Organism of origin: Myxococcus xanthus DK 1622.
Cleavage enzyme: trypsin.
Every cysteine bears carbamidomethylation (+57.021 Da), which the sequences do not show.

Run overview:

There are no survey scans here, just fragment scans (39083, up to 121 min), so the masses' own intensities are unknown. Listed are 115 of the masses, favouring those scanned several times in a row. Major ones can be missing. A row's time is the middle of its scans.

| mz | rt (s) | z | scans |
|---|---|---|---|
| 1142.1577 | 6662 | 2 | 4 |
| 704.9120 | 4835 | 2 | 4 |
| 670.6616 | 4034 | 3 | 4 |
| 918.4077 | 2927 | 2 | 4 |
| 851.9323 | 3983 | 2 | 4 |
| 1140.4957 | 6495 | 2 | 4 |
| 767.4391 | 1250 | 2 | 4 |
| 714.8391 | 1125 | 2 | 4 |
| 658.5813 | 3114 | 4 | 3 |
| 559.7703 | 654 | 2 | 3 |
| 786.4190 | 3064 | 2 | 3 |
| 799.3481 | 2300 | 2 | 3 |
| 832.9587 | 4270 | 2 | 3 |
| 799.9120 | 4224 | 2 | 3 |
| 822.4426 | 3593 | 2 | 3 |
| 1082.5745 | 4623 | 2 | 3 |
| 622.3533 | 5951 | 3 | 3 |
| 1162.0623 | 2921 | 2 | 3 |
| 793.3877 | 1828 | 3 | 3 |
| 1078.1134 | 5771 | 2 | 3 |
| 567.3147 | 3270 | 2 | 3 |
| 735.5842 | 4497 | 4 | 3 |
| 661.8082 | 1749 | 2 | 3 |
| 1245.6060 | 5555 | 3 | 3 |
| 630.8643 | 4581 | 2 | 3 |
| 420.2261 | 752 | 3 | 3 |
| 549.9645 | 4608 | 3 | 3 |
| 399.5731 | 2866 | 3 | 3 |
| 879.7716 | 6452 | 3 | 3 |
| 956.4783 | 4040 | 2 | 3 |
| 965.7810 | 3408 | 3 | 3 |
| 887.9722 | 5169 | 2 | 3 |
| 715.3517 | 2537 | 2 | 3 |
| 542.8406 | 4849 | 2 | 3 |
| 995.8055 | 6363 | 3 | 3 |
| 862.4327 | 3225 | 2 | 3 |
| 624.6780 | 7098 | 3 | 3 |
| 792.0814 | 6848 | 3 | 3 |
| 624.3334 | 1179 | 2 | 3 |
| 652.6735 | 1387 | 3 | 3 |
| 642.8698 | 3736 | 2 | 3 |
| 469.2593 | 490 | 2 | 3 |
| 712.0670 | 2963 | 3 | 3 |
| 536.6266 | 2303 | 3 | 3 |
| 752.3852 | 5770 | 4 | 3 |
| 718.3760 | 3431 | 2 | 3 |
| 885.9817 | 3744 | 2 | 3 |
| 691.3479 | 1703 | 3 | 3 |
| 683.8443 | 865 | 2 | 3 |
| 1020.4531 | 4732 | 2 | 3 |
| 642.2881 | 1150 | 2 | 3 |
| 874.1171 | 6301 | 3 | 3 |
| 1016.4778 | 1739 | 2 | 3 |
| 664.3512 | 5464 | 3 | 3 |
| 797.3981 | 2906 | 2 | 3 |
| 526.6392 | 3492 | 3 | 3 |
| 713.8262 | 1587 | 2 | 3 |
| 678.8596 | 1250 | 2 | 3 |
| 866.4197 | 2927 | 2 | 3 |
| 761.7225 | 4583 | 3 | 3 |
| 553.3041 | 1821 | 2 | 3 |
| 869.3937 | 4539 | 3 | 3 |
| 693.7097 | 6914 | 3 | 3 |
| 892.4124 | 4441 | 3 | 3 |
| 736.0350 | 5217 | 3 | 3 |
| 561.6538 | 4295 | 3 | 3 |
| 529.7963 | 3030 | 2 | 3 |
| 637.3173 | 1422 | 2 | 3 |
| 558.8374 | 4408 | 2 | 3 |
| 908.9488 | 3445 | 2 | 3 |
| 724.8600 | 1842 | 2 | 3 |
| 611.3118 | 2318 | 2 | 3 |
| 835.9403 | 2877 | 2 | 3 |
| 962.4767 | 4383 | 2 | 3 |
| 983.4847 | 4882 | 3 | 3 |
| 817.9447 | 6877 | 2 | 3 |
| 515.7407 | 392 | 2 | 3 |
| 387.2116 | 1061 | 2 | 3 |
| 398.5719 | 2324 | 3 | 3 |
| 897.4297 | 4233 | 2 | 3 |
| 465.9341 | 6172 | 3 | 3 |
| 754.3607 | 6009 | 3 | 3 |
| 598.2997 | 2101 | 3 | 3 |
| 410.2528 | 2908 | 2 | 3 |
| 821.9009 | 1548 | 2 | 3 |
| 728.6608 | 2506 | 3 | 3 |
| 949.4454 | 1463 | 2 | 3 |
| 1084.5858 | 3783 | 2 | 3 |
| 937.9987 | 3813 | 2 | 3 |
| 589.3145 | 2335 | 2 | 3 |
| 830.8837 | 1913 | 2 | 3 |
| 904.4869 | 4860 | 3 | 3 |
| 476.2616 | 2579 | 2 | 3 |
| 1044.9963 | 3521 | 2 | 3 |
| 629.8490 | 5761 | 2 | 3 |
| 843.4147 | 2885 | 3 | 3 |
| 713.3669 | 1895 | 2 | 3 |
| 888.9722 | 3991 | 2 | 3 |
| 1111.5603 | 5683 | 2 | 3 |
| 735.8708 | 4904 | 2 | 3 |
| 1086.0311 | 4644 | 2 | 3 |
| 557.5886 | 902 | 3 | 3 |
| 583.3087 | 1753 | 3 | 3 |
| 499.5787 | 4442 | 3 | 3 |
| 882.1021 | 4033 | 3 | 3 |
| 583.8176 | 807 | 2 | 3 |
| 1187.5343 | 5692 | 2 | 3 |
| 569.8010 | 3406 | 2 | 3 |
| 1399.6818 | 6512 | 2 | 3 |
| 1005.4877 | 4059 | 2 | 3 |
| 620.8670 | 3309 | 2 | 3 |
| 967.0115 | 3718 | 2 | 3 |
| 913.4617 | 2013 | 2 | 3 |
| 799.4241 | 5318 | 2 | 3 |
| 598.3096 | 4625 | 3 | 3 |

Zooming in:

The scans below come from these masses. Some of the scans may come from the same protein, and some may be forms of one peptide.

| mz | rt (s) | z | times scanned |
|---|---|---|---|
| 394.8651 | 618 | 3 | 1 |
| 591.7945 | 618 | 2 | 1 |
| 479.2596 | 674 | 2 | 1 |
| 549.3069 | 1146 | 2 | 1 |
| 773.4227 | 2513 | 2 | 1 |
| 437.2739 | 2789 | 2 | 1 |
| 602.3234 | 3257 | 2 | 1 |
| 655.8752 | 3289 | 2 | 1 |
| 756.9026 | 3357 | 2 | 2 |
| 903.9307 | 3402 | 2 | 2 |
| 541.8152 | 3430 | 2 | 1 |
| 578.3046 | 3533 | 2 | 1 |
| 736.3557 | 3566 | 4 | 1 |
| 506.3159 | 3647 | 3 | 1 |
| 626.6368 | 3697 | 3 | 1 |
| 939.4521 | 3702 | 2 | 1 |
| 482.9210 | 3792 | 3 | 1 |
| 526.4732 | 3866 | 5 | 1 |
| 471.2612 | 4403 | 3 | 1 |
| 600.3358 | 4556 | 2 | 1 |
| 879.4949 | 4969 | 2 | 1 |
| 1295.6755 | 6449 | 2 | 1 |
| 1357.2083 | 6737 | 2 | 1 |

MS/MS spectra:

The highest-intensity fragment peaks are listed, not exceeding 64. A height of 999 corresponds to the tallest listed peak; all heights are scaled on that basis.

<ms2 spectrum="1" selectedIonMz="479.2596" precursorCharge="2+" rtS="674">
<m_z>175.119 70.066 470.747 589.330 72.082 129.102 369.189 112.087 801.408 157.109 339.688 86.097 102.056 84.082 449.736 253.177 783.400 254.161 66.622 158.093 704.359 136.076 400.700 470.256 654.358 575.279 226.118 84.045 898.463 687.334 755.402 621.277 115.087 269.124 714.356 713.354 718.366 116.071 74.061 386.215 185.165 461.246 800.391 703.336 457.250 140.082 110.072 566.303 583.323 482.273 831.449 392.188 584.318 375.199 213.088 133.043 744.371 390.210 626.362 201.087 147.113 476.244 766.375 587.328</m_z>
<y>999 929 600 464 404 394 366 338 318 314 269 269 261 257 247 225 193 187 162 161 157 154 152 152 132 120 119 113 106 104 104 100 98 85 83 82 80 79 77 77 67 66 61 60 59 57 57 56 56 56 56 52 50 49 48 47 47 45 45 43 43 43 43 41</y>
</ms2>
Interpretation: RPDLTAER 99%
Source protein: Non-ribosomal peptide synthetase/polyketide synthase (MXAN_3779, Q1D5W2)
Fragment matches:
| m/z | ion |
|---|---|
| 70.066 | immonium P |
| 74.061 | immonium T |
| 84.045 | immonium E-H2O |
| 86.097 | immonium L/I |
| 102.056 | immonium E |
| 112.087 | immonium R-NH3 |
| 157.109 | y1-H2O |
| 158.093 | y1-NH3 |
| 175.119 | y1 |
| 201.087 | AE internal |
| 213.088 | PD internal |
| 254.161 | b2 |
| 369.189 | b3 |
| 375.199 | y3 |
| 470.256 | precursor-H2O^2+ |
| 470.747 | precursor-NH3^2+ |
| 476.244 | y4 |
| 482.273 | b4 |
| 583.323 | b5 |
| 589.330 | y5 |
| 626.362 | a6 |
| 654.358 | b6 |
| 687.334 | y6-NH3 |
| 704.359 | y6 |
| 755.402 | a7 |
| 766.375 | b7-NH3 |
| 783.400 | b7 |
| 801.408 | y7 |

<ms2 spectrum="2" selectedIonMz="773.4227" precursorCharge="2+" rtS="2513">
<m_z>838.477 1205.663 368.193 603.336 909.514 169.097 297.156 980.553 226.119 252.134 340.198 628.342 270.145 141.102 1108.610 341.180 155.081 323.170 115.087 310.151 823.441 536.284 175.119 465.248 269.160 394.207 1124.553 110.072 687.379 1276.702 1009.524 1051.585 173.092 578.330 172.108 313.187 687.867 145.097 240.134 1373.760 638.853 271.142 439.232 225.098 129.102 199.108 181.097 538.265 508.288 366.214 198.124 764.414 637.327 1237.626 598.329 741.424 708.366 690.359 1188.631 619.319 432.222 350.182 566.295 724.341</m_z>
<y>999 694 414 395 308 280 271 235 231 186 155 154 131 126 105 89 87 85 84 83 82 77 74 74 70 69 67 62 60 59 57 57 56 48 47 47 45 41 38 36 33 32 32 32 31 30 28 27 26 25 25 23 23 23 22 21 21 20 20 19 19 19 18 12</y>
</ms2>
Interpretation: ATPAPGAAAPLPVQER 99%
Source protein: Non-ribosomal peptide synthetase/polyketide synthase (MXAN_3779, Q1D5W2)
Fragment matches:
| m/z | ion |
|---|---|
| 141.102 | PA-CO internal |
| 145.097 | a2 |
| 155.081 | b2-H2O |
| 169.097 | PA internal |
| 173.092 | b2 |
| 175.119 | y1 |
| 181.097 | TP-H2O internal |
| 199.108 | TP internal |
| 226.119 | APG internal |
| 240.134 | AAP internal |
| 252.134 | b3-H2O |
| 270.145 | b3 |
| 271.142 | GAAA internal |
| 297.156 | APGA internal |
| 313.187 | a4 |
| 323.170 | b4-H2O |
| 341.180 | b4 |
| 368.193 | PGAAA internal |
| 394.207 | PAPGA internal |
| 432.222 | y3 |
| 465.248 | PAPGAA internal |
| 566.295 | b7 |
| 603.336 | y12^2+ |
| 619.319 | b8-H2O |
| 628.342 | y5 |
| 637.327 | b8 |
| 638.853 | y13^2+ |
| 687.379 | y14^2+ |
| 690.359 | b9-H2O |
| 708.366 | b9 |
| 741.424 | y6 |
| 764.414 | precursor-H2O^2+ |
| 838.477 | y7 |
| 909.514 | y8 |
| 980.553 | y9 |
| 1051.585 | y10 |
| 1108.610 | y11 |
| 1188.631 | y12-NH3 |
| 1205.663 | y12 |
| 1276.702 | y13 |
| 1373.760 | y14 |

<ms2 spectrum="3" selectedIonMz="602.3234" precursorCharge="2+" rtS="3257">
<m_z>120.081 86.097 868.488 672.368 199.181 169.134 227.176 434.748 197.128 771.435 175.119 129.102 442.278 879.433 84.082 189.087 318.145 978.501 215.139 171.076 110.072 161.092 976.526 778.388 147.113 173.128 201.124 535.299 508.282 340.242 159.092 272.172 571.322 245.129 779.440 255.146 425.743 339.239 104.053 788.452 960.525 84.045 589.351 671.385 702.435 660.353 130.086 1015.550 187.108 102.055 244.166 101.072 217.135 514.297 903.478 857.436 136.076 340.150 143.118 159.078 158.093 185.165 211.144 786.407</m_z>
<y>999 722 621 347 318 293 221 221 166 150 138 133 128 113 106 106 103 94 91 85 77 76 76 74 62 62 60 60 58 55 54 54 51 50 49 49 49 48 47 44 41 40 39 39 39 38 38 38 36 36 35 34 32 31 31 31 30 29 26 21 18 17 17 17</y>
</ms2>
Interpretation: TSFPVTEGLPR 99%
Source protein: Non-ribosomal peptide synthetase/polyketide synthase (MXAN_3779, Q1D5W2)
Fragment matches:
| m/z | ion |
|---|---|
| 84.045 | immonium E-H2O |
| 86.097 | immonium L/I |
| 102.055 | immonium E |
| 120.081 | immonium F |
| 158.093 | y1-NH3 |
| 161.092 | a2 |
| 169.134 | PV-CO internal |
| 171.076 | b2-H2O |
| 173.128 | VT-CO internal |
| 175.119 | y1 |
| 189.087 | b2 |
| 197.128 | PV internal |
| 201.124 | VT internal |
| 211.144 | LP internal |
| 217.135 | FP-CO internal |
| 245.129 | FP internal |
| 255.146 | y2-NH3 |
| 272.172 | y2 |
| 318.145 | b3-H2O |
| 425.743 | y8-H2O^2+ |
| 434.748 | y8^2+ |
| 442.278 | y4 |
| 508.282 | y9^2+ |
| 571.322 | y5 |
| 672.368 | y6 |
| 771.435 | y7 |
| 868.488 | y8 |
| 1015.550 | y9 |

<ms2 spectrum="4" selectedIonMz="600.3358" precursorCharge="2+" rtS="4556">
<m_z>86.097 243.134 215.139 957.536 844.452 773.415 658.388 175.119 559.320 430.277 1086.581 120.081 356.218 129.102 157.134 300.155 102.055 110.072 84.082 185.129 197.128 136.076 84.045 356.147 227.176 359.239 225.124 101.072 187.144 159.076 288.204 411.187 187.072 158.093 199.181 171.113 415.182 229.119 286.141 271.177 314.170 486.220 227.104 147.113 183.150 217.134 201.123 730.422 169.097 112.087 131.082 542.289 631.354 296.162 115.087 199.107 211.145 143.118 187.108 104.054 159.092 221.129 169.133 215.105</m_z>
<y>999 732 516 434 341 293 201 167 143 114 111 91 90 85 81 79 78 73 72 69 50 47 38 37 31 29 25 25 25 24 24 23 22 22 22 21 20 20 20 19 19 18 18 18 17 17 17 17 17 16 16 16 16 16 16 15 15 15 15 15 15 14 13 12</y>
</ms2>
Interpretation: IELADVEAALR 98%
Source protein: Non-ribosomal peptide synthetase/polyketide synthase (MXAN_3779, Q1D5W2)
Fragment matches:
| m/z | ion |
|---|---|
| 84.045 | immonium E-H2O |
| 86.097 | immonium L/I |
| 102.055 | immonium E |
| 112.087 | immonium R-NH3 |
| 157.134 | LA-CO internal |
| 158.093 | y1-NH3 |
| 159.076 | AD-CO internal |
| 175.119 | y1 |
| 185.129 | LA internal |
| 187.072 | AD internal |
| 201.123 | VE-CO internal |
| 215.139 | a2 |
| 225.124 | b2-H2O |
| 229.119 | VE internal |
| 243.134 | b2 |
| 271.177 | y2-NH3 |
| 286.141 | ADV internal |
| 288.204 | y2 |
| 296.162 | ELA-H2O internal |
| 300.155 | LAD internal |
| 314.170 | ELA internal |
| 356.218 | b3 |
| 359.239 | y3 |
| 415.182 | ADVE internal |
| 430.277 | y4 |
| 559.320 | y5 |
| 658.388 | y6 |
| 773.415 | y7 |
| 844.452 | y8 |
| 957.536 | y9 |
| 1086.581 | y10 |

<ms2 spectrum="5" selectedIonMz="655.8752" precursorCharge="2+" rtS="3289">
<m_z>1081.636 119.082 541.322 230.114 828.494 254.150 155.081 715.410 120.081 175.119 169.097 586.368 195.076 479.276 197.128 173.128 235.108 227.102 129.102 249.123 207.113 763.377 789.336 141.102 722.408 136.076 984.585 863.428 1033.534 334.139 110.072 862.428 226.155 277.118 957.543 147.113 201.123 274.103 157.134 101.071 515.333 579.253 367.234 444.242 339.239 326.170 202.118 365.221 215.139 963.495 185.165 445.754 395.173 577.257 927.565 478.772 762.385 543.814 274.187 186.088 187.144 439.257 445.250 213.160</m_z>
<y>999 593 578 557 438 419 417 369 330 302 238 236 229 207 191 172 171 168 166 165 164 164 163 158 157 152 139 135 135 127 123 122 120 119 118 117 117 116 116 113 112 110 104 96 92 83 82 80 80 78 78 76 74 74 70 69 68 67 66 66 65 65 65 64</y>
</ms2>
Interpretation: TQPGVLEAAAVVR 99%
Source protein: Non-ribosomal peptide synthetase/polyketide synthase (MXAN_3779, Q1D5W2)
Fragment matches:
| m/z | ion |
|---|---|
| 101.071 | immonium Q |
| 175.119 | y1 |
| 202.118 | a2 |
| 230.114 | b2 |
| 254.150 | PGV internal |
| 274.187 | y2 |
| 367.234 | PGVL internal |
| 515.333 | y5 |
| 541.322 | y11^2+ |
| 586.368 | y6 |
| 715.410 | y7 |
| 828.494 | y8 |
| 927.565 | y9 |
| 984.585 | y10 |
| 1081.636 | y11 |

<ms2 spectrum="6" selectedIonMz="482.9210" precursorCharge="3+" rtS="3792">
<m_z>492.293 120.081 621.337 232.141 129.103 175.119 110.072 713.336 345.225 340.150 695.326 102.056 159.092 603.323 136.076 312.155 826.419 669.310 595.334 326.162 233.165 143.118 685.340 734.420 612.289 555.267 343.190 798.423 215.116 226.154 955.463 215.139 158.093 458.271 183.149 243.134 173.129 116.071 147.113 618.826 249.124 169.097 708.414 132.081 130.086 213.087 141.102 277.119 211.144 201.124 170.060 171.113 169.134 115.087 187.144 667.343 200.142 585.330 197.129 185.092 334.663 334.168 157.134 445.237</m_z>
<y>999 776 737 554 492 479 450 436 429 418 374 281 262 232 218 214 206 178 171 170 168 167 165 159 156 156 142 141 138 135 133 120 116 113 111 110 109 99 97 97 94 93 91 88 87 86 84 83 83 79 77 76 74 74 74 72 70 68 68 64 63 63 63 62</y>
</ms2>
Interpretation: WRPDGTLEFIGR 99%
Source protein: Non-ribosomal peptide synthetase/polyketide synthase (MXAN_3779, Q1D5W2)
Fragment matches:
| m/z | ion |
|---|---|
| 102.056 | immonium E |
| 120.081 | immonium F |
| 143.118 | IG-CO internal |
| 158.093 | y1-NH3 |
| 159.092 | immonium W |
| 171.113 | IG internal |
| 175.119 | y1 |
| 185.092 | PD-CO internal |
| 187.144 | TL-CO internal |
| 197.129 | TL-H2O internal |
| 213.087 | PD internal |
| 215.116 | y2-NH3 |
| 215.139 | TL internal |
| 232.141 | y2 |
| 243.134 | LE internal |
| 249.124 | EF-CO internal |
| 277.119 | EF internal |
| 326.162 | b2-NH3 |
| 343.190 | b2 |
| 345.225 | y3 |
| 492.293 | y4 |
| 555.267 | b4 |
| 603.323 | y5-H2O |
| 612.289 | b5 |
| 621.337 | y5 |
| 685.340 | a6 |
| 695.326 | b6-H2O |
| 713.336 | b6 |
| 734.420 | y6 |
| 798.423 | a7 |
| 826.419 | b7 |
| 955.463 | b8 |

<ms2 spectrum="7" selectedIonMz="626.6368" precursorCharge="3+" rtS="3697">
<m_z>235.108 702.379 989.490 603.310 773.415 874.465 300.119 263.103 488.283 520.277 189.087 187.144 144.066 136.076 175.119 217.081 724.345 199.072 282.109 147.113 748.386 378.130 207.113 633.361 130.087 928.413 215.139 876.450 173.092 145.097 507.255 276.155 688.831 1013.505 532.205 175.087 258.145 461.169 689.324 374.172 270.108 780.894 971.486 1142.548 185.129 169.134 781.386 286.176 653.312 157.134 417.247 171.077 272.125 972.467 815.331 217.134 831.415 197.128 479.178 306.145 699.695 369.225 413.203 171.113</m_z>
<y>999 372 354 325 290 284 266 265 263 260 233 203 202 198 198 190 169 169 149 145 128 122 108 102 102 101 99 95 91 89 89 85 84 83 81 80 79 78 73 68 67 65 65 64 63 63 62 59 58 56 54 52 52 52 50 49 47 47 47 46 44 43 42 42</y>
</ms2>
Interpretation: DTTLAAYEHQDLPFEK 99%
Source protein: Non-ribosomal peptide synthetase/polyketide synthase (MXAN_3779, Q1D5W2)
Fragment matches:
| m/z | ion |
|---|---|
| 130.087 | y1-NH3 |
| 136.076 | immonium Y |
| 147.113 | y1 |
| 189.087 | a2 |
| 199.072 | b2-H2O |
| 217.081 | b2 |
| 258.145 | y2-H2O |
| 276.155 | y2 |
| 286.176 | TLA internal |
| 300.119 | b3-H2O |
| 306.145 | AAY internal |
| 374.172 | PFE internal |
| 413.203 | b4-H2O |
| 507.255 | y8^2+ |
| 520.277 | y4 |
| 633.361 | y5 |
| 653.312 | y10^2+ |
| 688.831 | y11^2+ |
| 724.345 | y12^2+ |
| 748.386 | y6 |
| 780.894 | y13^2+ |
| 831.415 | y14^2+ |
| 876.450 | y7 |
| 1013.505 | y8 |
| 1142.548 | y9 |
Another precursor seems to contribute: DFDTAVDALER [z=2] - y1 175.119, b2 263.103, b3 378.130, y3 417.247, b4 479.178, y4 488.283, y5 603.310, y6 702.379, y7 773.415, y8 874.465, y9 989.490

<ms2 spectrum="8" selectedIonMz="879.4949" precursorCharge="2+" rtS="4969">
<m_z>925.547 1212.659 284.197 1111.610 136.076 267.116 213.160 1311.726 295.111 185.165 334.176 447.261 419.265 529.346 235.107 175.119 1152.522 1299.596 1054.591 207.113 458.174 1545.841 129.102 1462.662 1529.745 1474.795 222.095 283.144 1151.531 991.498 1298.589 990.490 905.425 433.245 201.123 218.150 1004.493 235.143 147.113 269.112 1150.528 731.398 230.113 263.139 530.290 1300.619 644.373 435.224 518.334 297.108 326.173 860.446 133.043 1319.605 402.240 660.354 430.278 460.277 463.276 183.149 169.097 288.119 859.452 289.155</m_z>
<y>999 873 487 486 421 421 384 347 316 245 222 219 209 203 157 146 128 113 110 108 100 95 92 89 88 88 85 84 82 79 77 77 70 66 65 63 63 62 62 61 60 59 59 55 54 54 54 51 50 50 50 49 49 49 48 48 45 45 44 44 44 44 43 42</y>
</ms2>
Interpretation: LVAYVTGEPALDVAALR 99%
Source protein: Non-ribosomal peptide synthetase/polyketide synthase (MXAN_3779, Q1D5W2)
Fragment matches:
| m/z | ion |
|---|---|
| 136.076 | immonium Y |
| 169.097 | PA internal |
| 175.119 | y1 |
| 185.165 | a2 |
| 201.123 | VT internal |
| 207.113 | AY-CO internal |
| 213.160 | b2 |
| 235.107 | AY internal |
| 235.143 | YV-CO internal |
| 263.139 | YV internal |
| 284.197 | b3 |
| 288.119 | TGE internal |
| 334.176 | VAY internal |
| 419.265 | a4 |
| 430.278 | y4 |
| 433.245 | VAYV internal |
| 435.224 | AYVT internal |
| 447.261 | b4 |
| 463.276 | y9^2+ |
| 529.346 | y5 |
| 644.373 | y6 |
| 925.547 | y9 |
| 1054.591 | y10 |
| 1111.610 | y11 |
| 1212.659 | y12 |
| 1311.726 | y13 |
| 1474.795 | y14 |
| 1545.841 | y15 |
Another precursor seems to contribute: TQPLDEAVWNDFAPR [z=2] - b2 230.113, y7 905.425, y8 1004.493, y11 1319.605, y13 1529.745

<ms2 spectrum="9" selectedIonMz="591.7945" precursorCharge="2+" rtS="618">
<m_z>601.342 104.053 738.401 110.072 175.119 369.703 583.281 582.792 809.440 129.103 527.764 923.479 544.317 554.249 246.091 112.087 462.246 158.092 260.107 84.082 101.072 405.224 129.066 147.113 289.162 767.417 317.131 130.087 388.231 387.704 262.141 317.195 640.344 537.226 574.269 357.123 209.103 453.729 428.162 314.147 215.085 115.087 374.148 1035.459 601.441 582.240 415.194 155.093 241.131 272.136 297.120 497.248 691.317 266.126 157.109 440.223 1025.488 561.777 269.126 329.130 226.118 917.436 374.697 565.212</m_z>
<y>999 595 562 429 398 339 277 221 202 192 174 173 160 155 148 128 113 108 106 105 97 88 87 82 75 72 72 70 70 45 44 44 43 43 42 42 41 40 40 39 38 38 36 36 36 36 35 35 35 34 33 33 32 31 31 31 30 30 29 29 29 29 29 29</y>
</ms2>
Interpretation: GAMNAHGGVVNR 99%
Source protein: Non-ribosomal peptide synthetase/polyketide synthase (MXAN_3779, Q1D5W2)
Fragment matches:
| m/z | ion |
|---|---|
| 101.072 | a2 |
| 104.053 | immonium M |
| 110.072 | immonium H |
| 112.087 | immonium R-NH3 |
| 129.066 | b2 |
| 157.109 | y1-H2O |
| 158.092 | y1-NH3 |
| 175.119 | y1 |
| 209.103 | AH internal |
| 246.091 | MN internal |
| 260.107 | b3 |
| 266.126 | AHG internal |
| 272.136 | y2-NH3 |
| 289.162 | y2 |
| 317.131 | AMN internal |
| 357.123 | b4-NH3 |
| 369.703 | y7^2+ |
| 374.148 | b4 |
| 388.231 | y3 |
| 405.224 | y8^2+ |
| 428.162 | b5-NH3 |
| 453.729 | y9-NH3^2+ |
| 462.246 | y9^2+ |
| 527.764 | y10^2+ |
| 544.317 | y5 |
| 554.249 | a6 |
| 565.212 | b6-NH3 |
| 582.240 | b6 |
| 582.792 | precursor-H2O^2+ |
| 583.281 | precursor-NH3^2+ |
| 601.342 | y6 |
| 738.401 | y7 |
| 809.440 | y8 |
| 923.479 | y9 |

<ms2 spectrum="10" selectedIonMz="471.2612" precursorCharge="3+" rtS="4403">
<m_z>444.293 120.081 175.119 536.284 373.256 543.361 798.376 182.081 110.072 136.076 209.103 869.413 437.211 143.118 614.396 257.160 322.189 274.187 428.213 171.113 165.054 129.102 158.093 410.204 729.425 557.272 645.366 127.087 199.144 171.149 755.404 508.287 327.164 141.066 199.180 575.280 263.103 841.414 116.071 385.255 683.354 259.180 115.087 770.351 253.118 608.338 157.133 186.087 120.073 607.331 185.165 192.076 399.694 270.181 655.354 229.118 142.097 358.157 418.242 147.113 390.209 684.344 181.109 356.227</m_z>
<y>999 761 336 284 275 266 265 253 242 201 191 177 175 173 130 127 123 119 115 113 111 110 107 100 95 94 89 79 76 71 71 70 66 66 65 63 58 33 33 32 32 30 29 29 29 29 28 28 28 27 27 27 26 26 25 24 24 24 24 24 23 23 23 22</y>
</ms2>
Interpretation: AHLDVFDAVAVVR 99%
Source protein: Non-ribosomal peptide synthetase/polyketide synthase (MXAN_3779, Q1D5W2)
Fragment matches:
| m/z | ion |
|---|---|
| 110.072 | immonium H |
| 120.081 | immonium F |
| 143.118 | AV-CO internal |
| 158.093 | y1-NH3 |
| 171.113 | AV internal |
| 171.149 | VV-CO internal |
| 175.119 | y1 |
| 181.109 | a2 |
| 199.144 | VV internal |
| 209.103 | b2 |
| 229.118 | LD internal |
| 257.160 | y2-NH3 |
| 263.103 | FD internal |
| 270.181 | VAV internal |
| 274.187 | y2 |
| 322.189 | b3 |
| 356.227 | y3-NH3 |
| 373.256 | y3 |
| 399.694 | b7^2+ |
| 437.211 | b4 |
| 444.293 | y4 |
| 508.287 | a5 |
| 536.284 | b5 |
| 543.361 | y5 |
| 614.396 | y6 |
| 655.354 | a6 |
| 683.354 | b6 |
| 729.425 | y7 |
| 798.376 | b7 |
| 841.414 | a8 |
| 869.413 | b8 |

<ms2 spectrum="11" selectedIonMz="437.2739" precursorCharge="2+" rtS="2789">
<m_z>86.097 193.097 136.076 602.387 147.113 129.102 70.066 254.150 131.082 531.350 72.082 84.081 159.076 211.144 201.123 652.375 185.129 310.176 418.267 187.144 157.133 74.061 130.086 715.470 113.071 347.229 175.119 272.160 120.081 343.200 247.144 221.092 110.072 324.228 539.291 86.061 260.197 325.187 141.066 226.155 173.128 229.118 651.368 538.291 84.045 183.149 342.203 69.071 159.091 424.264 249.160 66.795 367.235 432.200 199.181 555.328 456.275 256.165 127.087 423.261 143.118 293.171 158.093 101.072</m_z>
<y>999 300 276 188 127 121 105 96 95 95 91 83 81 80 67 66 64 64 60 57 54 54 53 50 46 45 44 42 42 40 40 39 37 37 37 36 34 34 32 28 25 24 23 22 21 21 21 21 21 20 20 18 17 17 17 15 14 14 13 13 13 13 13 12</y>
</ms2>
Interpretation: GTIALASLK 99%
Source protein: Non-ribosomal peptide synthetase/polyketide synthase (MXAN_3779, Q1D5W2)
Fragment matches:
| m/z | ion |
|---|---|
| 74.061 | immonium T |
| 84.081 | immonium K-NH3 |
| 86.097 | immonium L/I |
| 129.102 | y1-H2O |
| 130.086 | y1-NH3 |
| 131.082 | a2 |
| 141.066 | b2-H2O |
| 147.113 | y1 |
| 157.133 | IA-CO internal |
| 159.076 | b2 |
| 185.129 | IA internal |
| 201.123 | y4-NH3^2+ |
| 254.150 | b3-H2O |
| 256.165 | ALA internal |
| 260.197 | y2 |
| 272.160 | b3 |
| 325.187 | b4-H2O |
| 343.200 | b4 |
| 347.229 | y3 |
| 418.267 | y4 |
| 531.350 | y5 |
| 602.387 | y6 |
| 715.470 | y7 |

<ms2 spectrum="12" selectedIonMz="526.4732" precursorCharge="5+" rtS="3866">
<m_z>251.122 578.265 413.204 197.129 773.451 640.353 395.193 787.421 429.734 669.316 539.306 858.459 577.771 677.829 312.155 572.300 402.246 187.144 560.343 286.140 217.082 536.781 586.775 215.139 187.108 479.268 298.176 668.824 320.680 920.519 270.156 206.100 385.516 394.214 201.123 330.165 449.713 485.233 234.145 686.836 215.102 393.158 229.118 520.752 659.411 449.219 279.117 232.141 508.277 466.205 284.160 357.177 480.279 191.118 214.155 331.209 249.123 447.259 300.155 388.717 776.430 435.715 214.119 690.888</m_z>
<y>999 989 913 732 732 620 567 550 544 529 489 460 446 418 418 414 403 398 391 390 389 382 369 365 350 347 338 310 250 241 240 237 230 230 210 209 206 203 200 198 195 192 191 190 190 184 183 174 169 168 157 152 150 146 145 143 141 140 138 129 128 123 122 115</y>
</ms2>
Interpretation: QLAGHAEAHAADLSLADVAFTHAVGR 90%
Source protein: Non-ribosomal peptide synthetase/polyketide synthase (MXAN_3779, Q1D5W2)
Fragment matches:
| m/z | ion |
|---|---|
| 187.108 | DV-CO internal |
| 201.123 | LS internal |
| 214.155 | a2 |
| 215.102 | DV internal |
| 229.118 | DL internal |
| 232.141 | y2 |
| 249.123 | FT internal |
| 270.156 | y5^2+ |
| 286.140 | ADV internal |
| 300.155 | ADL internal |
| 320.680 | y6^2+ |
| 331.209 | y3 |
| 357.177 | ADVA internal |
| 394.214 | y7^2+ |
| 402.246 | y4 |
| 429.734 | y8^2+ |
| 449.219 | b9-H2O^2+ |
| 449.713 | b9-NH3^2+ |
| 479.268 | y9^2+ |
| 485.233 | b10-NH3^2+ |
| 520.752 | b11-NH3^2+ |
| 536.781 | y10^2+ |
| 539.306 | y5 |
| 572.300 | y11^2+ |
| 577.771 | b12-H2O^2+ |
| 578.265 | b12-NH3^2+ |
| 586.775 | b12^2+ |
| 640.353 | y6 |
| 677.829 | b14-H2O^2+ |
| 686.836 | b14^2+ |
| 787.421 | y7 |
| 858.459 | y8 |

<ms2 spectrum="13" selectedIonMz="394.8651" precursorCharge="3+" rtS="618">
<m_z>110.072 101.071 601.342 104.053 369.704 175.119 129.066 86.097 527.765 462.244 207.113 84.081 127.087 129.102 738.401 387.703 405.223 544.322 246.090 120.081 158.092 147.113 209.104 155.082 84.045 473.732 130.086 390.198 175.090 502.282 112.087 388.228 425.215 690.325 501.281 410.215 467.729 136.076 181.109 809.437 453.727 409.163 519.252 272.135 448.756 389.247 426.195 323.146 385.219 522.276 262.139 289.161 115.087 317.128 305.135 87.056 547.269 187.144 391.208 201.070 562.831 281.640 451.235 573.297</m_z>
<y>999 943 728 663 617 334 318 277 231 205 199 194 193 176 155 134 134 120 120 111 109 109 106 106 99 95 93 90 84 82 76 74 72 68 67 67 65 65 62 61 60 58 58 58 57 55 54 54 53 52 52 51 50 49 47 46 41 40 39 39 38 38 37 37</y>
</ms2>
The same neutral mass as scan 9, at another charge and at about the same time. The peaks in common include scan 9's y5, y6, y7, y7^2+, y8, y8^2+, y9^2+ and y10^2+.
Interpretation: GAMNAHGGVVNR 99%
Source protein: Non-ribosomal peptide synthetase/polyketide synthase (MXAN_3779, Q1D5W2)
Fragment matches:
| m/z | ion |
|---|---|
| 87.056 | immonium N |
| 101.071 | a2 |
| 104.053 | immonium M |
| 110.072 | immonium H |
| 112.087 | immonium R-NH3 |
| 129.066 | b2 |
| 158.092 | y1-NH3 |
| 175.119 | y1 |
| 181.109 | AH-CO internal |
| 209.104 | AH internal |
| 246.090 | MN internal |
| 272.135 | y2-NH3 |
| 289.161 | y2 |
| 317.128 | AMN internal |
| 323.146 | NAH internal |
| 369.704 | y7^2+ |
| 388.228 | y3 |
| 405.223 | y8^2+ |
| 453.727 | y9-NH3^2+ |
| 462.244 | y9^2+ |
| 519.252 | y10-NH3^2+ |
| 527.765 | y10^2+ |
| 544.322 | y5 |
| 601.342 | y6 |
| 738.401 | y7 |
| 809.437 | y8 |

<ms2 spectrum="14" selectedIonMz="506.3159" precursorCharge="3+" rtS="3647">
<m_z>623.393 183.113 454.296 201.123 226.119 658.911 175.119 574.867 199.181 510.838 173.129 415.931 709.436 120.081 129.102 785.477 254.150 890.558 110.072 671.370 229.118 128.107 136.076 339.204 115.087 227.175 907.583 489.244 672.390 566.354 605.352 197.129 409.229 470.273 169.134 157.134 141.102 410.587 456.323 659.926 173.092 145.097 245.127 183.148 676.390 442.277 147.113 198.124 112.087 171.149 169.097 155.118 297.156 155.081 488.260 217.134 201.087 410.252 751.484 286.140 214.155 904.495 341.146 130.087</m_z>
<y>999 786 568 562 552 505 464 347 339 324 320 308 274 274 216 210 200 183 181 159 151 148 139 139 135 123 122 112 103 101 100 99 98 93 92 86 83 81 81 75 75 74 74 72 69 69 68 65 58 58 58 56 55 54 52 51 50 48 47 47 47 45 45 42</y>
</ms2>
Interpretation: VTAPQIPVLRPVAR 99%
Source protein: Non-ribosomal peptide synthetase/polyketide synthase (MXAN_3779, Q1D5W2)
Fragment matches:
| m/z | ion |
|---|---|
| 112.087 | immonium R-NH3 |
| 141.102 | AP-CO internal |
| 145.097 | TA-CO internal |
| 155.081 | TA-H2O internal |
| 169.097 | AP internal |
| 169.134 | PV-CO internal |
| 173.092 | TA internal |
| 173.129 | a2 |
| 175.119 | y1 |
| 183.113 | b2-H2O |
| 197.129 | PV internal |
| 198.124 | PQ-CO internal |
| 201.123 | b2 |
| 226.119 | PQ internal |
| 254.150 | b3-H2O |
| 297.156 | APQ internal |
| 339.204 | PQI internal |
| 415.931 | y11^3+ |
| 442.277 | y4 |
| 454.296 | y8^2+ |
| 510.838 | y9^2+ |
| 566.354 | y10-NH3^2+ |
| 574.867 | y10^2+ |
| 623.393 | y11^2+ |
| 658.911 | y12^2+ |
| 709.436 | y13^2+ |
| 890.558 | y8-NH3 |
| 907.583 | y8 |

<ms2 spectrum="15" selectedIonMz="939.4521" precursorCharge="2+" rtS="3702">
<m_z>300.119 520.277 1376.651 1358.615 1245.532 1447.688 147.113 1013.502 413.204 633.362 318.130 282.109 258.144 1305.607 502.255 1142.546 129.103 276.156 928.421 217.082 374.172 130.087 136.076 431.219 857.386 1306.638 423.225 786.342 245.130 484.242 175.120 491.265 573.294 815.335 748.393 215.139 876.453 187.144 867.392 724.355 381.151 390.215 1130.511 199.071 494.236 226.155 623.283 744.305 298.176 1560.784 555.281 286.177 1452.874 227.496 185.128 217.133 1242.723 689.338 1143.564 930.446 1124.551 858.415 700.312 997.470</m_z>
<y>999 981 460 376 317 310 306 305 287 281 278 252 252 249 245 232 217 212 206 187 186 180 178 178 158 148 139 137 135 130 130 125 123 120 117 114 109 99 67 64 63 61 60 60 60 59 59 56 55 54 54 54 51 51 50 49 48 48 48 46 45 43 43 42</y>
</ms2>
Same neutral mass as scan 7, in a different charge state and at about the same time. Shared peaks include that scan's y2, y4, y5, y6, y7, y8, y9 and y12^2+.
Interpretation: DTTLAAYEHQDLPFEK 99%
Source protein: Non-ribosomal peptide synthetase/polyketide synthase (MXAN_3779, Q1D5W2)
Fragment matches:
| m/z | ion |
|---|---|
| 129.103 | y1-H2O |
| 130.087 | y1-NH3 |
| 136.076 | immonium Y |
| 147.113 | y1 |
| 185.128 | LA internal |
| 187.144 | TL-CO internal |
| 199.071 | b2-H2O |
| 215.139 | TL internal |
| 217.082 | b2 |
| 217.133 | PF-CO internal |
| 245.130 | PF internal |
| 258.144 | y2-H2O |
| 276.156 | y2 |
| 286.177 | TLA internal |
| 300.119 | b3-H2O |
| 318.130 | b3 |
| 374.172 | PFE internal |
| 381.151 | HQD internal |
| 413.204 | b4-H2O |
| 423.225 | y3 |
| 431.219 | b4 |
| 484.242 | b5-H2O |
| 494.236 | HQDL internal |
| 502.255 | b5 |
| 520.277 | y4 |
| 555.281 | b6-H2O |
| 573.294 | b6 |
| 623.283 | b11^2+ |
| 633.362 | y5 |
| 724.355 | y12^2+ |
| 748.393 | y6 |
| 857.386 | b15-H2O^2+ |
| 876.453 | y7 |
| 930.446 | precursor-H2O^2+ |
| 1013.502 | y8 |
| 1124.551 | y9-H2O |
| 1130.511 | b10 |
| 1142.546 | y9 |
| 1245.532 | b11 |
| 1305.607 | y10 |
| 1358.615 | b12 |
| 1376.651 | y11 |
| 1447.688 | y12 |
| 1560.784 | y13 |

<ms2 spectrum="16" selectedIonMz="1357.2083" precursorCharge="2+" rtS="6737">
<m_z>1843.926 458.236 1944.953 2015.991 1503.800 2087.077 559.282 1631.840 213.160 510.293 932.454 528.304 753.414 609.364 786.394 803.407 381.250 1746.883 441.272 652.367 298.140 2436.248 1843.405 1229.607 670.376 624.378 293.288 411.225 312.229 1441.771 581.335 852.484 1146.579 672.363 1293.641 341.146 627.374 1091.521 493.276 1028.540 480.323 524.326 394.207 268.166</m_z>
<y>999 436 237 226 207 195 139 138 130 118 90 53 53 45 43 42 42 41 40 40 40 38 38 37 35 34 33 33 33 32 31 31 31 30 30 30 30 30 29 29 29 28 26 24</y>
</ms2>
Interpretation: VLVESVAATPDQPLFTLEMLTPGER 99%
Source protein: Non-ribosomal peptide synthetase/polyketide synthase (MXAN_3779, Q1D5W2)
Fragment matches:
| m/z | ion |
|---|---|
| 213.160 | b2 |
| 312.229 | b3 |
| 341.146 | PDQ internal |
| 441.272 | b4 |
| 458.236 | y4 |
| 510.293 | b5-H2O |
| 528.304 | b5 |
| 559.282 | y5 |
| 609.364 | b6-H2O |
| 627.374 | b6 |
| 672.363 | y6 |
| 786.394 | y7-NH3 |
| 803.407 | y7 |
| 852.484 | b9-H2O |
| 932.454 | y8 |
| 1146.579 | y10 |
| 1293.641 | y11 |
| 1503.800 | y13 |
| 1631.840 | y14 |
| 1746.883 | y15 |
| 1843.926 | y16 |
| 1944.953 | y17 |
| 2015.991 | y18 |
| 2087.077 | y19 |

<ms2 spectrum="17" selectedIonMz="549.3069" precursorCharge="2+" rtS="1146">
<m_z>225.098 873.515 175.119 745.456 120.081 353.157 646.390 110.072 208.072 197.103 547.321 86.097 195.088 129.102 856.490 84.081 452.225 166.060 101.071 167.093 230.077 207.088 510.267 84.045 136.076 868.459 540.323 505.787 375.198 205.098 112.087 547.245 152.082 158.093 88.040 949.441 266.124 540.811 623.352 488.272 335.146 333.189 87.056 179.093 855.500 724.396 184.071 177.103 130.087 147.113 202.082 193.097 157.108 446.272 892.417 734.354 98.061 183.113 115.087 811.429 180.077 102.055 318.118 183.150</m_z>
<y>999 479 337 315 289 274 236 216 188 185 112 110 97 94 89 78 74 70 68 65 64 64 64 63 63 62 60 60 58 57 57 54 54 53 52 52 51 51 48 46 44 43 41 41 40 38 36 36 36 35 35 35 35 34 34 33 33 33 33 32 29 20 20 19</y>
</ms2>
Interpretation: SHQVVTLSAR 99%
Source protein: Non-ribosomal peptide synthetase/polyketide synthase (MXAN_3779, Q1D5W2)
Fragment matches:
| m/z | ion |
|---|---|
| 84.045 | immonium Q-NH3 |
| 86.097 | immonium L/I |
| 101.071 | immonium Q |
| 110.072 | immonium H |
| 112.087 | immonium R-NH3 |
| 157.108 | y1-H2O |
| 158.093 | y1-NH3 |
| 175.119 | y1 |
| 197.103 | a2 |
| 207.088 | b2-H2O |
| 225.098 | b2 |
| 266.124 | HQ internal |
| 333.189 | y3 |
| 335.146 | b3-H2O |
| 353.157 | b3 |
| 446.272 | y4 |
| 452.225 | b4 |
| 505.787 | y9^2+ |
| 547.321 | y5 |
| 646.390 | y6 |
| 745.456 | y7 |
| 855.500 | y8-H2O |
| 856.490 | y8-NH3 |
| 873.515 | y8 |

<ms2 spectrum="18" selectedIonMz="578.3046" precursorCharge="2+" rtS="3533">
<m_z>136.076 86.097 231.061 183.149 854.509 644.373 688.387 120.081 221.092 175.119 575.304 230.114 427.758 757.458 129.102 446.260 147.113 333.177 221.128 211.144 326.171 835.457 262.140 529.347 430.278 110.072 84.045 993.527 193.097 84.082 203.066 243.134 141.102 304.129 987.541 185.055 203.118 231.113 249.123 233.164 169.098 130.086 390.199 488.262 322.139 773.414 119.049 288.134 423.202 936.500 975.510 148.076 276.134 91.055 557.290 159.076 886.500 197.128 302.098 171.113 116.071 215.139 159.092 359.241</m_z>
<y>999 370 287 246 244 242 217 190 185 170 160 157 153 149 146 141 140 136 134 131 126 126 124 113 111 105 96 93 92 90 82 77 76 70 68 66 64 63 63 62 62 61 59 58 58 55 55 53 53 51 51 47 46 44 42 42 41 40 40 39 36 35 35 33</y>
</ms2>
Interpretation: DDAPLDVAALR 99%
Source protein: Non-ribosomal peptide synthetase/polyketide synthase (MXAN_3779, Q1D5W2)
Fragment matches:
| m/z | ion |
|---|---|
| 86.097 | immonium L/I |
| 175.119 | y1 |
| 203.066 | a2 |
| 231.061 | b2 |
| 302.098 | b3 |
| 326.171 | PLD internal |
| 359.241 | y3 |
| 427.758 | y8^2+ |
| 430.278 | y4 |
| 529.347 | y5 |
| 644.373 | y6 |
| 757.458 | y7 |
| 854.509 | y8 |

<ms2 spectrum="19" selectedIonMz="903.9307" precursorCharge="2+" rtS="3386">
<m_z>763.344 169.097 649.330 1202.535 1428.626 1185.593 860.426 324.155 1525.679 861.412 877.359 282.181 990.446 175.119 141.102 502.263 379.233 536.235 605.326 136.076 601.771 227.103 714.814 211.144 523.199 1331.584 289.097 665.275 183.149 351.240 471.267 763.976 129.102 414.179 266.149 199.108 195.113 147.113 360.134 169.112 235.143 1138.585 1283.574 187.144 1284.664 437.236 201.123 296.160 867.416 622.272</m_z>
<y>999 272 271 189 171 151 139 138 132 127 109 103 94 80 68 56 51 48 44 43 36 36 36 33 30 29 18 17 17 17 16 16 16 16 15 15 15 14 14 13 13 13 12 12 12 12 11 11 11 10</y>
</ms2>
Interpretation: AGCAYVPLDPEYPAQR 90%
Source protein: Non-ribosomal peptide synthetase/polyketide synthase (MXAN_3779, Q1D5W2)
Fragment matches:
| m/z | ion |
|---|---|
| 136.076 | immonium Y |
| 175.119 | y1 |
| 289.097 | b3 |
| 360.134 | b4 |
| 471.267 | y4 |
| 523.199 | b5 |
| 622.272 | b6 |
| 860.426 | y7 |
| 1185.593 | y10 |
| 1284.664 | y11 |
Another precursor seems to contribute: PALPPEPDEPDFPTER [z=2] - b2 169.097, b3 282.181, b4 379.233, y4 502.263, y5 649.330, y7 861.412, y10 1202.535, y11 1331.584, y12 1428.626, y13 1525.679

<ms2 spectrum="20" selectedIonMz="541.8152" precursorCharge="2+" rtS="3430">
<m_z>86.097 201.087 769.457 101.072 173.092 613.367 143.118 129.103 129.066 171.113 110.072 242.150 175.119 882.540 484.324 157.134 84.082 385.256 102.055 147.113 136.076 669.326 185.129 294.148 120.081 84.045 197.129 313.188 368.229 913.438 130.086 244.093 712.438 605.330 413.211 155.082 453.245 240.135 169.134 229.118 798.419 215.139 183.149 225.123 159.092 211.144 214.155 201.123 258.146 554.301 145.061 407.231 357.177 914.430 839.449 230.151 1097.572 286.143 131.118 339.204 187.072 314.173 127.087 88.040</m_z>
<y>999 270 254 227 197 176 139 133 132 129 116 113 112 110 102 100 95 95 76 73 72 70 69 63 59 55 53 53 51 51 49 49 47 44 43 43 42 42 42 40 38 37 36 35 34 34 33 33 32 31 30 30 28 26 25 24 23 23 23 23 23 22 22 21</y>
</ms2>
Interpretation: AELGVEVPLR 99%
Source protein: Non-ribosomal peptide synthetase/polyketide synthase (MXAN_3779, Q1D5W2)
Fragment matches:
| m/z | ion |
|---|---|
| 84.045 | immonium E-H2O |
| 86.097 | immonium L/I |
| 102.055 | immonium E |
| 143.118 | LG-CO internal |
| 169.134 | VP-CO internal |
| 171.113 | LG internal |
| 173.092 | a2 |
| 175.119 | y1 |
| 183.149 | PL-CO internal |
| 197.129 | VP internal |
| 201.087 | b2 |
| 201.123 | VE-CO internal |
| 211.144 | PL internal |
| 229.118 | VE internal |
| 314.173 | b3 |
| 368.229 | y3-NH3 |
| 385.256 | y3 |
| 484.324 | y4 |
| 613.367 | y5 |
| 712.438 | y6 |
| 769.457 | y7 |
| 882.540 | y8 |

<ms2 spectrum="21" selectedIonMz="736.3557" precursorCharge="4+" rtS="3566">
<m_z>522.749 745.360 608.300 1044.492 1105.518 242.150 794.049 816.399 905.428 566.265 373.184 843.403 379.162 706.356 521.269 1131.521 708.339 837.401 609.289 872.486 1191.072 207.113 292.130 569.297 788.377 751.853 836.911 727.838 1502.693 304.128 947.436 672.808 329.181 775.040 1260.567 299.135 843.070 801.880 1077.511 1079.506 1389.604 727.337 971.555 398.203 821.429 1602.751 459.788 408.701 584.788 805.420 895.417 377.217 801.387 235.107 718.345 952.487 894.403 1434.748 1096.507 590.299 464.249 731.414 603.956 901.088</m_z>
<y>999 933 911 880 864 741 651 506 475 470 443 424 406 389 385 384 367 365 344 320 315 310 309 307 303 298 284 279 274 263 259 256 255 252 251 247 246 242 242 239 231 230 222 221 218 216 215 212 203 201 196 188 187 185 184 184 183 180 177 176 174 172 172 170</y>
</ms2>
Interpretation: AAVSSFGIGGTNAHAVLEESPMAHSGSTTR 99%
Source protein: Non-ribosomal peptide synthetase/polyketide synthase (MXAN_3779, Q1D5W2)
Fragment matches:
| m/z | ion |
|---|---|
| 207.113 | SF-CO internal |
| 235.107 | SF internal |
| 242.150 | b3 |
| 292.130 | SFG internal |
| 329.181 | b4 |
| 373.184 | y7^2+ |
| 377.217 | y3 |
| 379.162 | SSFG internal |
| 398.203 | b5-H2O |
| 408.701 | y8^2+ |
| 464.249 | y4 |
| 521.269 | y5 |
| 522.749 | y10^2+ |
| 566.265 | y11^2+ |
| 603.956 | y17^3+ |
| 608.300 | y6 |
| 718.345 | y21^3+ |
| 745.360 | y7 |
| 751.853 | y14^2+ |
| 775.040 | y23^3+ |
| 794.049 | y24^3+ |
| 801.387 | y15^2+ |
| 816.399 | y8 |
| 836.911 | y16^2+ |
| 843.070 | y25^3+ |
| 843.403 | y25^3+ 13C |
| 901.088 | y27^3+ |
| 905.428 | y17^2+ |
| 947.436 | y9 |
| 1044.492 | y10 |
| 1096.507 | y22-H2O^2+ |
| 1105.518 | y22^2+ |
| 1131.521 | y11 |
| 1260.567 | y12 |
| 1389.604 | y13 |
| 1502.693 | y14 |

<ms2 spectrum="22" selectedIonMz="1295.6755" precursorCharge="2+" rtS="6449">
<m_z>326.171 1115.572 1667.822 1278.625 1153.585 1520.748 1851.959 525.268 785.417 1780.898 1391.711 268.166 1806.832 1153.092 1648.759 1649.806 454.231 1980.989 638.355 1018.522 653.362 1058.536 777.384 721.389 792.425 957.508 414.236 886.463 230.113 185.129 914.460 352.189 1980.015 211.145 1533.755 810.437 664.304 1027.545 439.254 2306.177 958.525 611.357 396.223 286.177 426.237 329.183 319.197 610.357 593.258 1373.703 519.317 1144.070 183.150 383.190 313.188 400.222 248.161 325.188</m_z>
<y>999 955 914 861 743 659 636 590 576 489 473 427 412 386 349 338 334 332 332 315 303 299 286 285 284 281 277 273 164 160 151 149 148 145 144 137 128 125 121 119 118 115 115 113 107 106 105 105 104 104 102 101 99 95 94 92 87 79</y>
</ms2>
Interpretation: ATLPLDGAALFELYGTATHESLATK 99%
Source protein: Non-ribosomal peptide synthetase/polyketide synthase (MXAN_3779, Q1D5W2)
Fragment matches:
| m/z | ion |
|---|---|
| 183.150 | LP-CO internal |
| 185.129 | AL internal |
| 211.145 | LP internal |
| 230.113 | GTA internal |
| 248.161 | y2 |
| 268.166 | b3-H2O |
| 286.177 | b3 |
| 313.188 | GAAL internal |
| 319.197 | y3 |
| 326.171 | PLD internal |
| 439.254 | LPLD internal |
| 454.231 | PLDGA internal |
| 519.317 | y5 |
| 525.268 | PLDGAA internal |
| 721.389 | b8-H2O |
| 785.417 | y7 |
| 792.425 | b9-H2O |
| 810.437 | b9 |
| 886.463 | y8 |
| 957.508 | y9 |
| 1058.536 | y10 |
| 1115.572 | y11 |
| 1144.070 | y22-H2O^2+ |
| 1153.092 | y22^2+ |
| 1153.585 | y22^2+ 13C |
| 1278.625 | y12 |
| 1373.703 | y13-H2O |
| 1391.711 | y13 |
| 1520.748 | y14 |
| 1649.806 | y15-H2O |
| 1667.822 | y15 |
| 1780.898 | y16 |
| 1851.959 | y17 |
| 1980.015 | y19 |

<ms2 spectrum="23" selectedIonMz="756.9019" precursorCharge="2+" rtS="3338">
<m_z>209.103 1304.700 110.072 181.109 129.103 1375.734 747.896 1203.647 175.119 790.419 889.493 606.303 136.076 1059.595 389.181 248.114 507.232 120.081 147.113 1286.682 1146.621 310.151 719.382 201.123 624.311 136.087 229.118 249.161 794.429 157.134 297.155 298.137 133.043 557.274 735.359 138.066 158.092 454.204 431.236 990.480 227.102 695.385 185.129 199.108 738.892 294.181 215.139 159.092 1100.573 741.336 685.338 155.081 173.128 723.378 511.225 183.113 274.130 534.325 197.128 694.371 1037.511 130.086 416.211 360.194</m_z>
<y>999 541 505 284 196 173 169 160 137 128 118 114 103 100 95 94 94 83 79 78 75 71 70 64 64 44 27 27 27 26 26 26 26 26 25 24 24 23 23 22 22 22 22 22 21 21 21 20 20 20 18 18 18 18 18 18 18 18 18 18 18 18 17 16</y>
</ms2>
Interpretation: HATGSGLVAIVGMSGR 99%
Source protein: Non-ribosomal peptide synthetase/polyketide synthase (MXAN_3779, Q1D5W2)
Fragment matches:
| m/z | ion |
|---|---|
| 110.072 | immonium H |
| 157.134 | AI-CO internal |
| 158.092 | y1-NH3 |
| 175.119 | y1 |
| 181.109 | a2 |
| 185.129 | AI internal |
| 209.103 | b2 |
| 310.151 | b3 |
| 454.204 | b5 |
| 507.232 | y5 |
| 511.225 | b6 |
| 606.303 | y6 |
| 624.311 | b7 |
| 695.385 | a8 |
| 719.382 | y7 |
| 723.378 | b8 |
| 747.896 | precursor-H2O^2+ |
| 790.419 | y8 |
| 889.493 | y9 |
| 1059.595 | y11 |
| 1146.621 | y12 |
| 1203.647 | y13 |
| 1286.682 | y14-H2O |
| 1304.700 | y14 |
| 1375.734 | y15 |

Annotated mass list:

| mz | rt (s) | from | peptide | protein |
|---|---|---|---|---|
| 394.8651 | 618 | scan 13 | GAMNAHGGVVNR | Non-ribosomal peptide synthetase/polyketide synthase (Q1D5W2) |
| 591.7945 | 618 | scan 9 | GAMNAHGGVVNR | Non-ribosomal peptide synthetase/polyketide synthase (Q1D5W2) |
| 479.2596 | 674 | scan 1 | RPDLTAER | Non-ribosomal peptide synthetase/polyketide synthase (Q1D5W2) |
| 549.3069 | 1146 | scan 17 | SHQVVTLSAR | Non-ribosomal peptide synthetase/polyketide synthase (Q1D5W2) |
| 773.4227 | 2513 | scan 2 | ATPAPGAAAPLPVQER | Non-ribosomal peptide synthetase/polyketide synthase (Q1D5W2) |
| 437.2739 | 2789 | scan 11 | GTIALASLK | Non-ribosomal peptide synthetase/polyketide synthase (Q1D5W2) |
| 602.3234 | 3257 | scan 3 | TSFPVTEGLPR | Non-ribosomal peptide synthetase/polyketide synthase (Q1D5W2) |
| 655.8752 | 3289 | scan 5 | TQPGVLEAAAVVR | Non-ribosomal peptide synthetase/polyketide synthase (Q1D5W2) |
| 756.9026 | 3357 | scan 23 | HATGSGLVAIVGMSGR | Non-ribosomal peptide synthetase/polyketide synthase (Q1D5W2) |
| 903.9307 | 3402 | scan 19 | AGCAYVPLDPEYPAQR | Non-ribosomal peptide synthetase/polyketide synthase (Q1D5W2) |
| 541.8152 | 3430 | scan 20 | AELGVEVPLR | Non-ribosomal peptide synthetase/polyketide synthase (Q1D5W2) |
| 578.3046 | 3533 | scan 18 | DDAPLDVAALR | Non-ribosomal peptide synthetase/polyketide synthase (Q1D5W2) |
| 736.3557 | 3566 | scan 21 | AAVSSFGIGGTNAHAVLEESPMAHSGSTTR | Non-ribosomal peptide synthetase/polyketide synthase (Q1D5W2) |
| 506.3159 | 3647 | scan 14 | VTAPQIPVLRPVAR | Non-ribosomal peptide synthetase/polyketide synthase (Q1D5W2) |
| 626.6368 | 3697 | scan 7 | DTTLAAYEHQDLPFEK | Non-ribosomal peptide synthetase/polyketide synthase (Q1D5W2) |
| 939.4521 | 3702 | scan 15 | DTTLAAYEHQDLPFEK | Non-ribosomal peptide synthetase/polyketide synthase (Q1D5W2) |
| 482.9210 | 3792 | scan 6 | WRPDGTLEFIGR | Non-ribosomal peptide synthetase/polyketide synthase (Q1D5W2) |
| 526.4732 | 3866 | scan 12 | QLAGHAEAHAADLSLADVAFTHAVGR | Non-ribosomal peptide synthetase/polyketide synthase (Q1D5W2) |
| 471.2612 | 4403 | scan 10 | AHLDVFDAVAVVR | Non-ribosomal peptide synthetase/polyketide synthase (Q1D5W2) |
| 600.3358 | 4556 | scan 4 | IELADVEAALR | Non-ribosomal peptide synthetase/polyketide synthase (Q1D5W2) |
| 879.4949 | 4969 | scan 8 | LVAYVTGEPALDVAALR | Non-ribosomal peptide synthetase/polyketide synthase (Q1D5W2) |
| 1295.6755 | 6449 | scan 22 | ATLPLDGAALFELYGTATHESLATK | Non-ribosomal peptide synthetase/polyketide synthase (Q1D5W2) |
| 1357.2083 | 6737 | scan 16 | VLVESVAATPDQPLFTLEMLTPGER | Non-ribosomal peptide synthetase/polyketide synthase (Q1D5W2) |

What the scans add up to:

- Scans 1, 2, 3, 4, 5, 6, 7, 8, 9, 10, 11, 12, 13, 14, 15, 16, 17, 18, 19, 20, 21, 22 and 23: 21 peptides of Non-ribosomal peptide synthetase/polyketide synthase (MXAN_3779, Q1D5W2). These scans cover residues 3764-3779, 4240-4249, 4343-4353, 4907-4918, 5169-5181, 5190-5206, 5246-5261, 5339-5352, 5669-5684, 5772-5796, 6171-6178, 6201-6212, 6224-6247, 6264-6274, 6425-6440, 6561-6585, 6766-6774, 6839-6878 and 6889-6914 of its 14274 residues.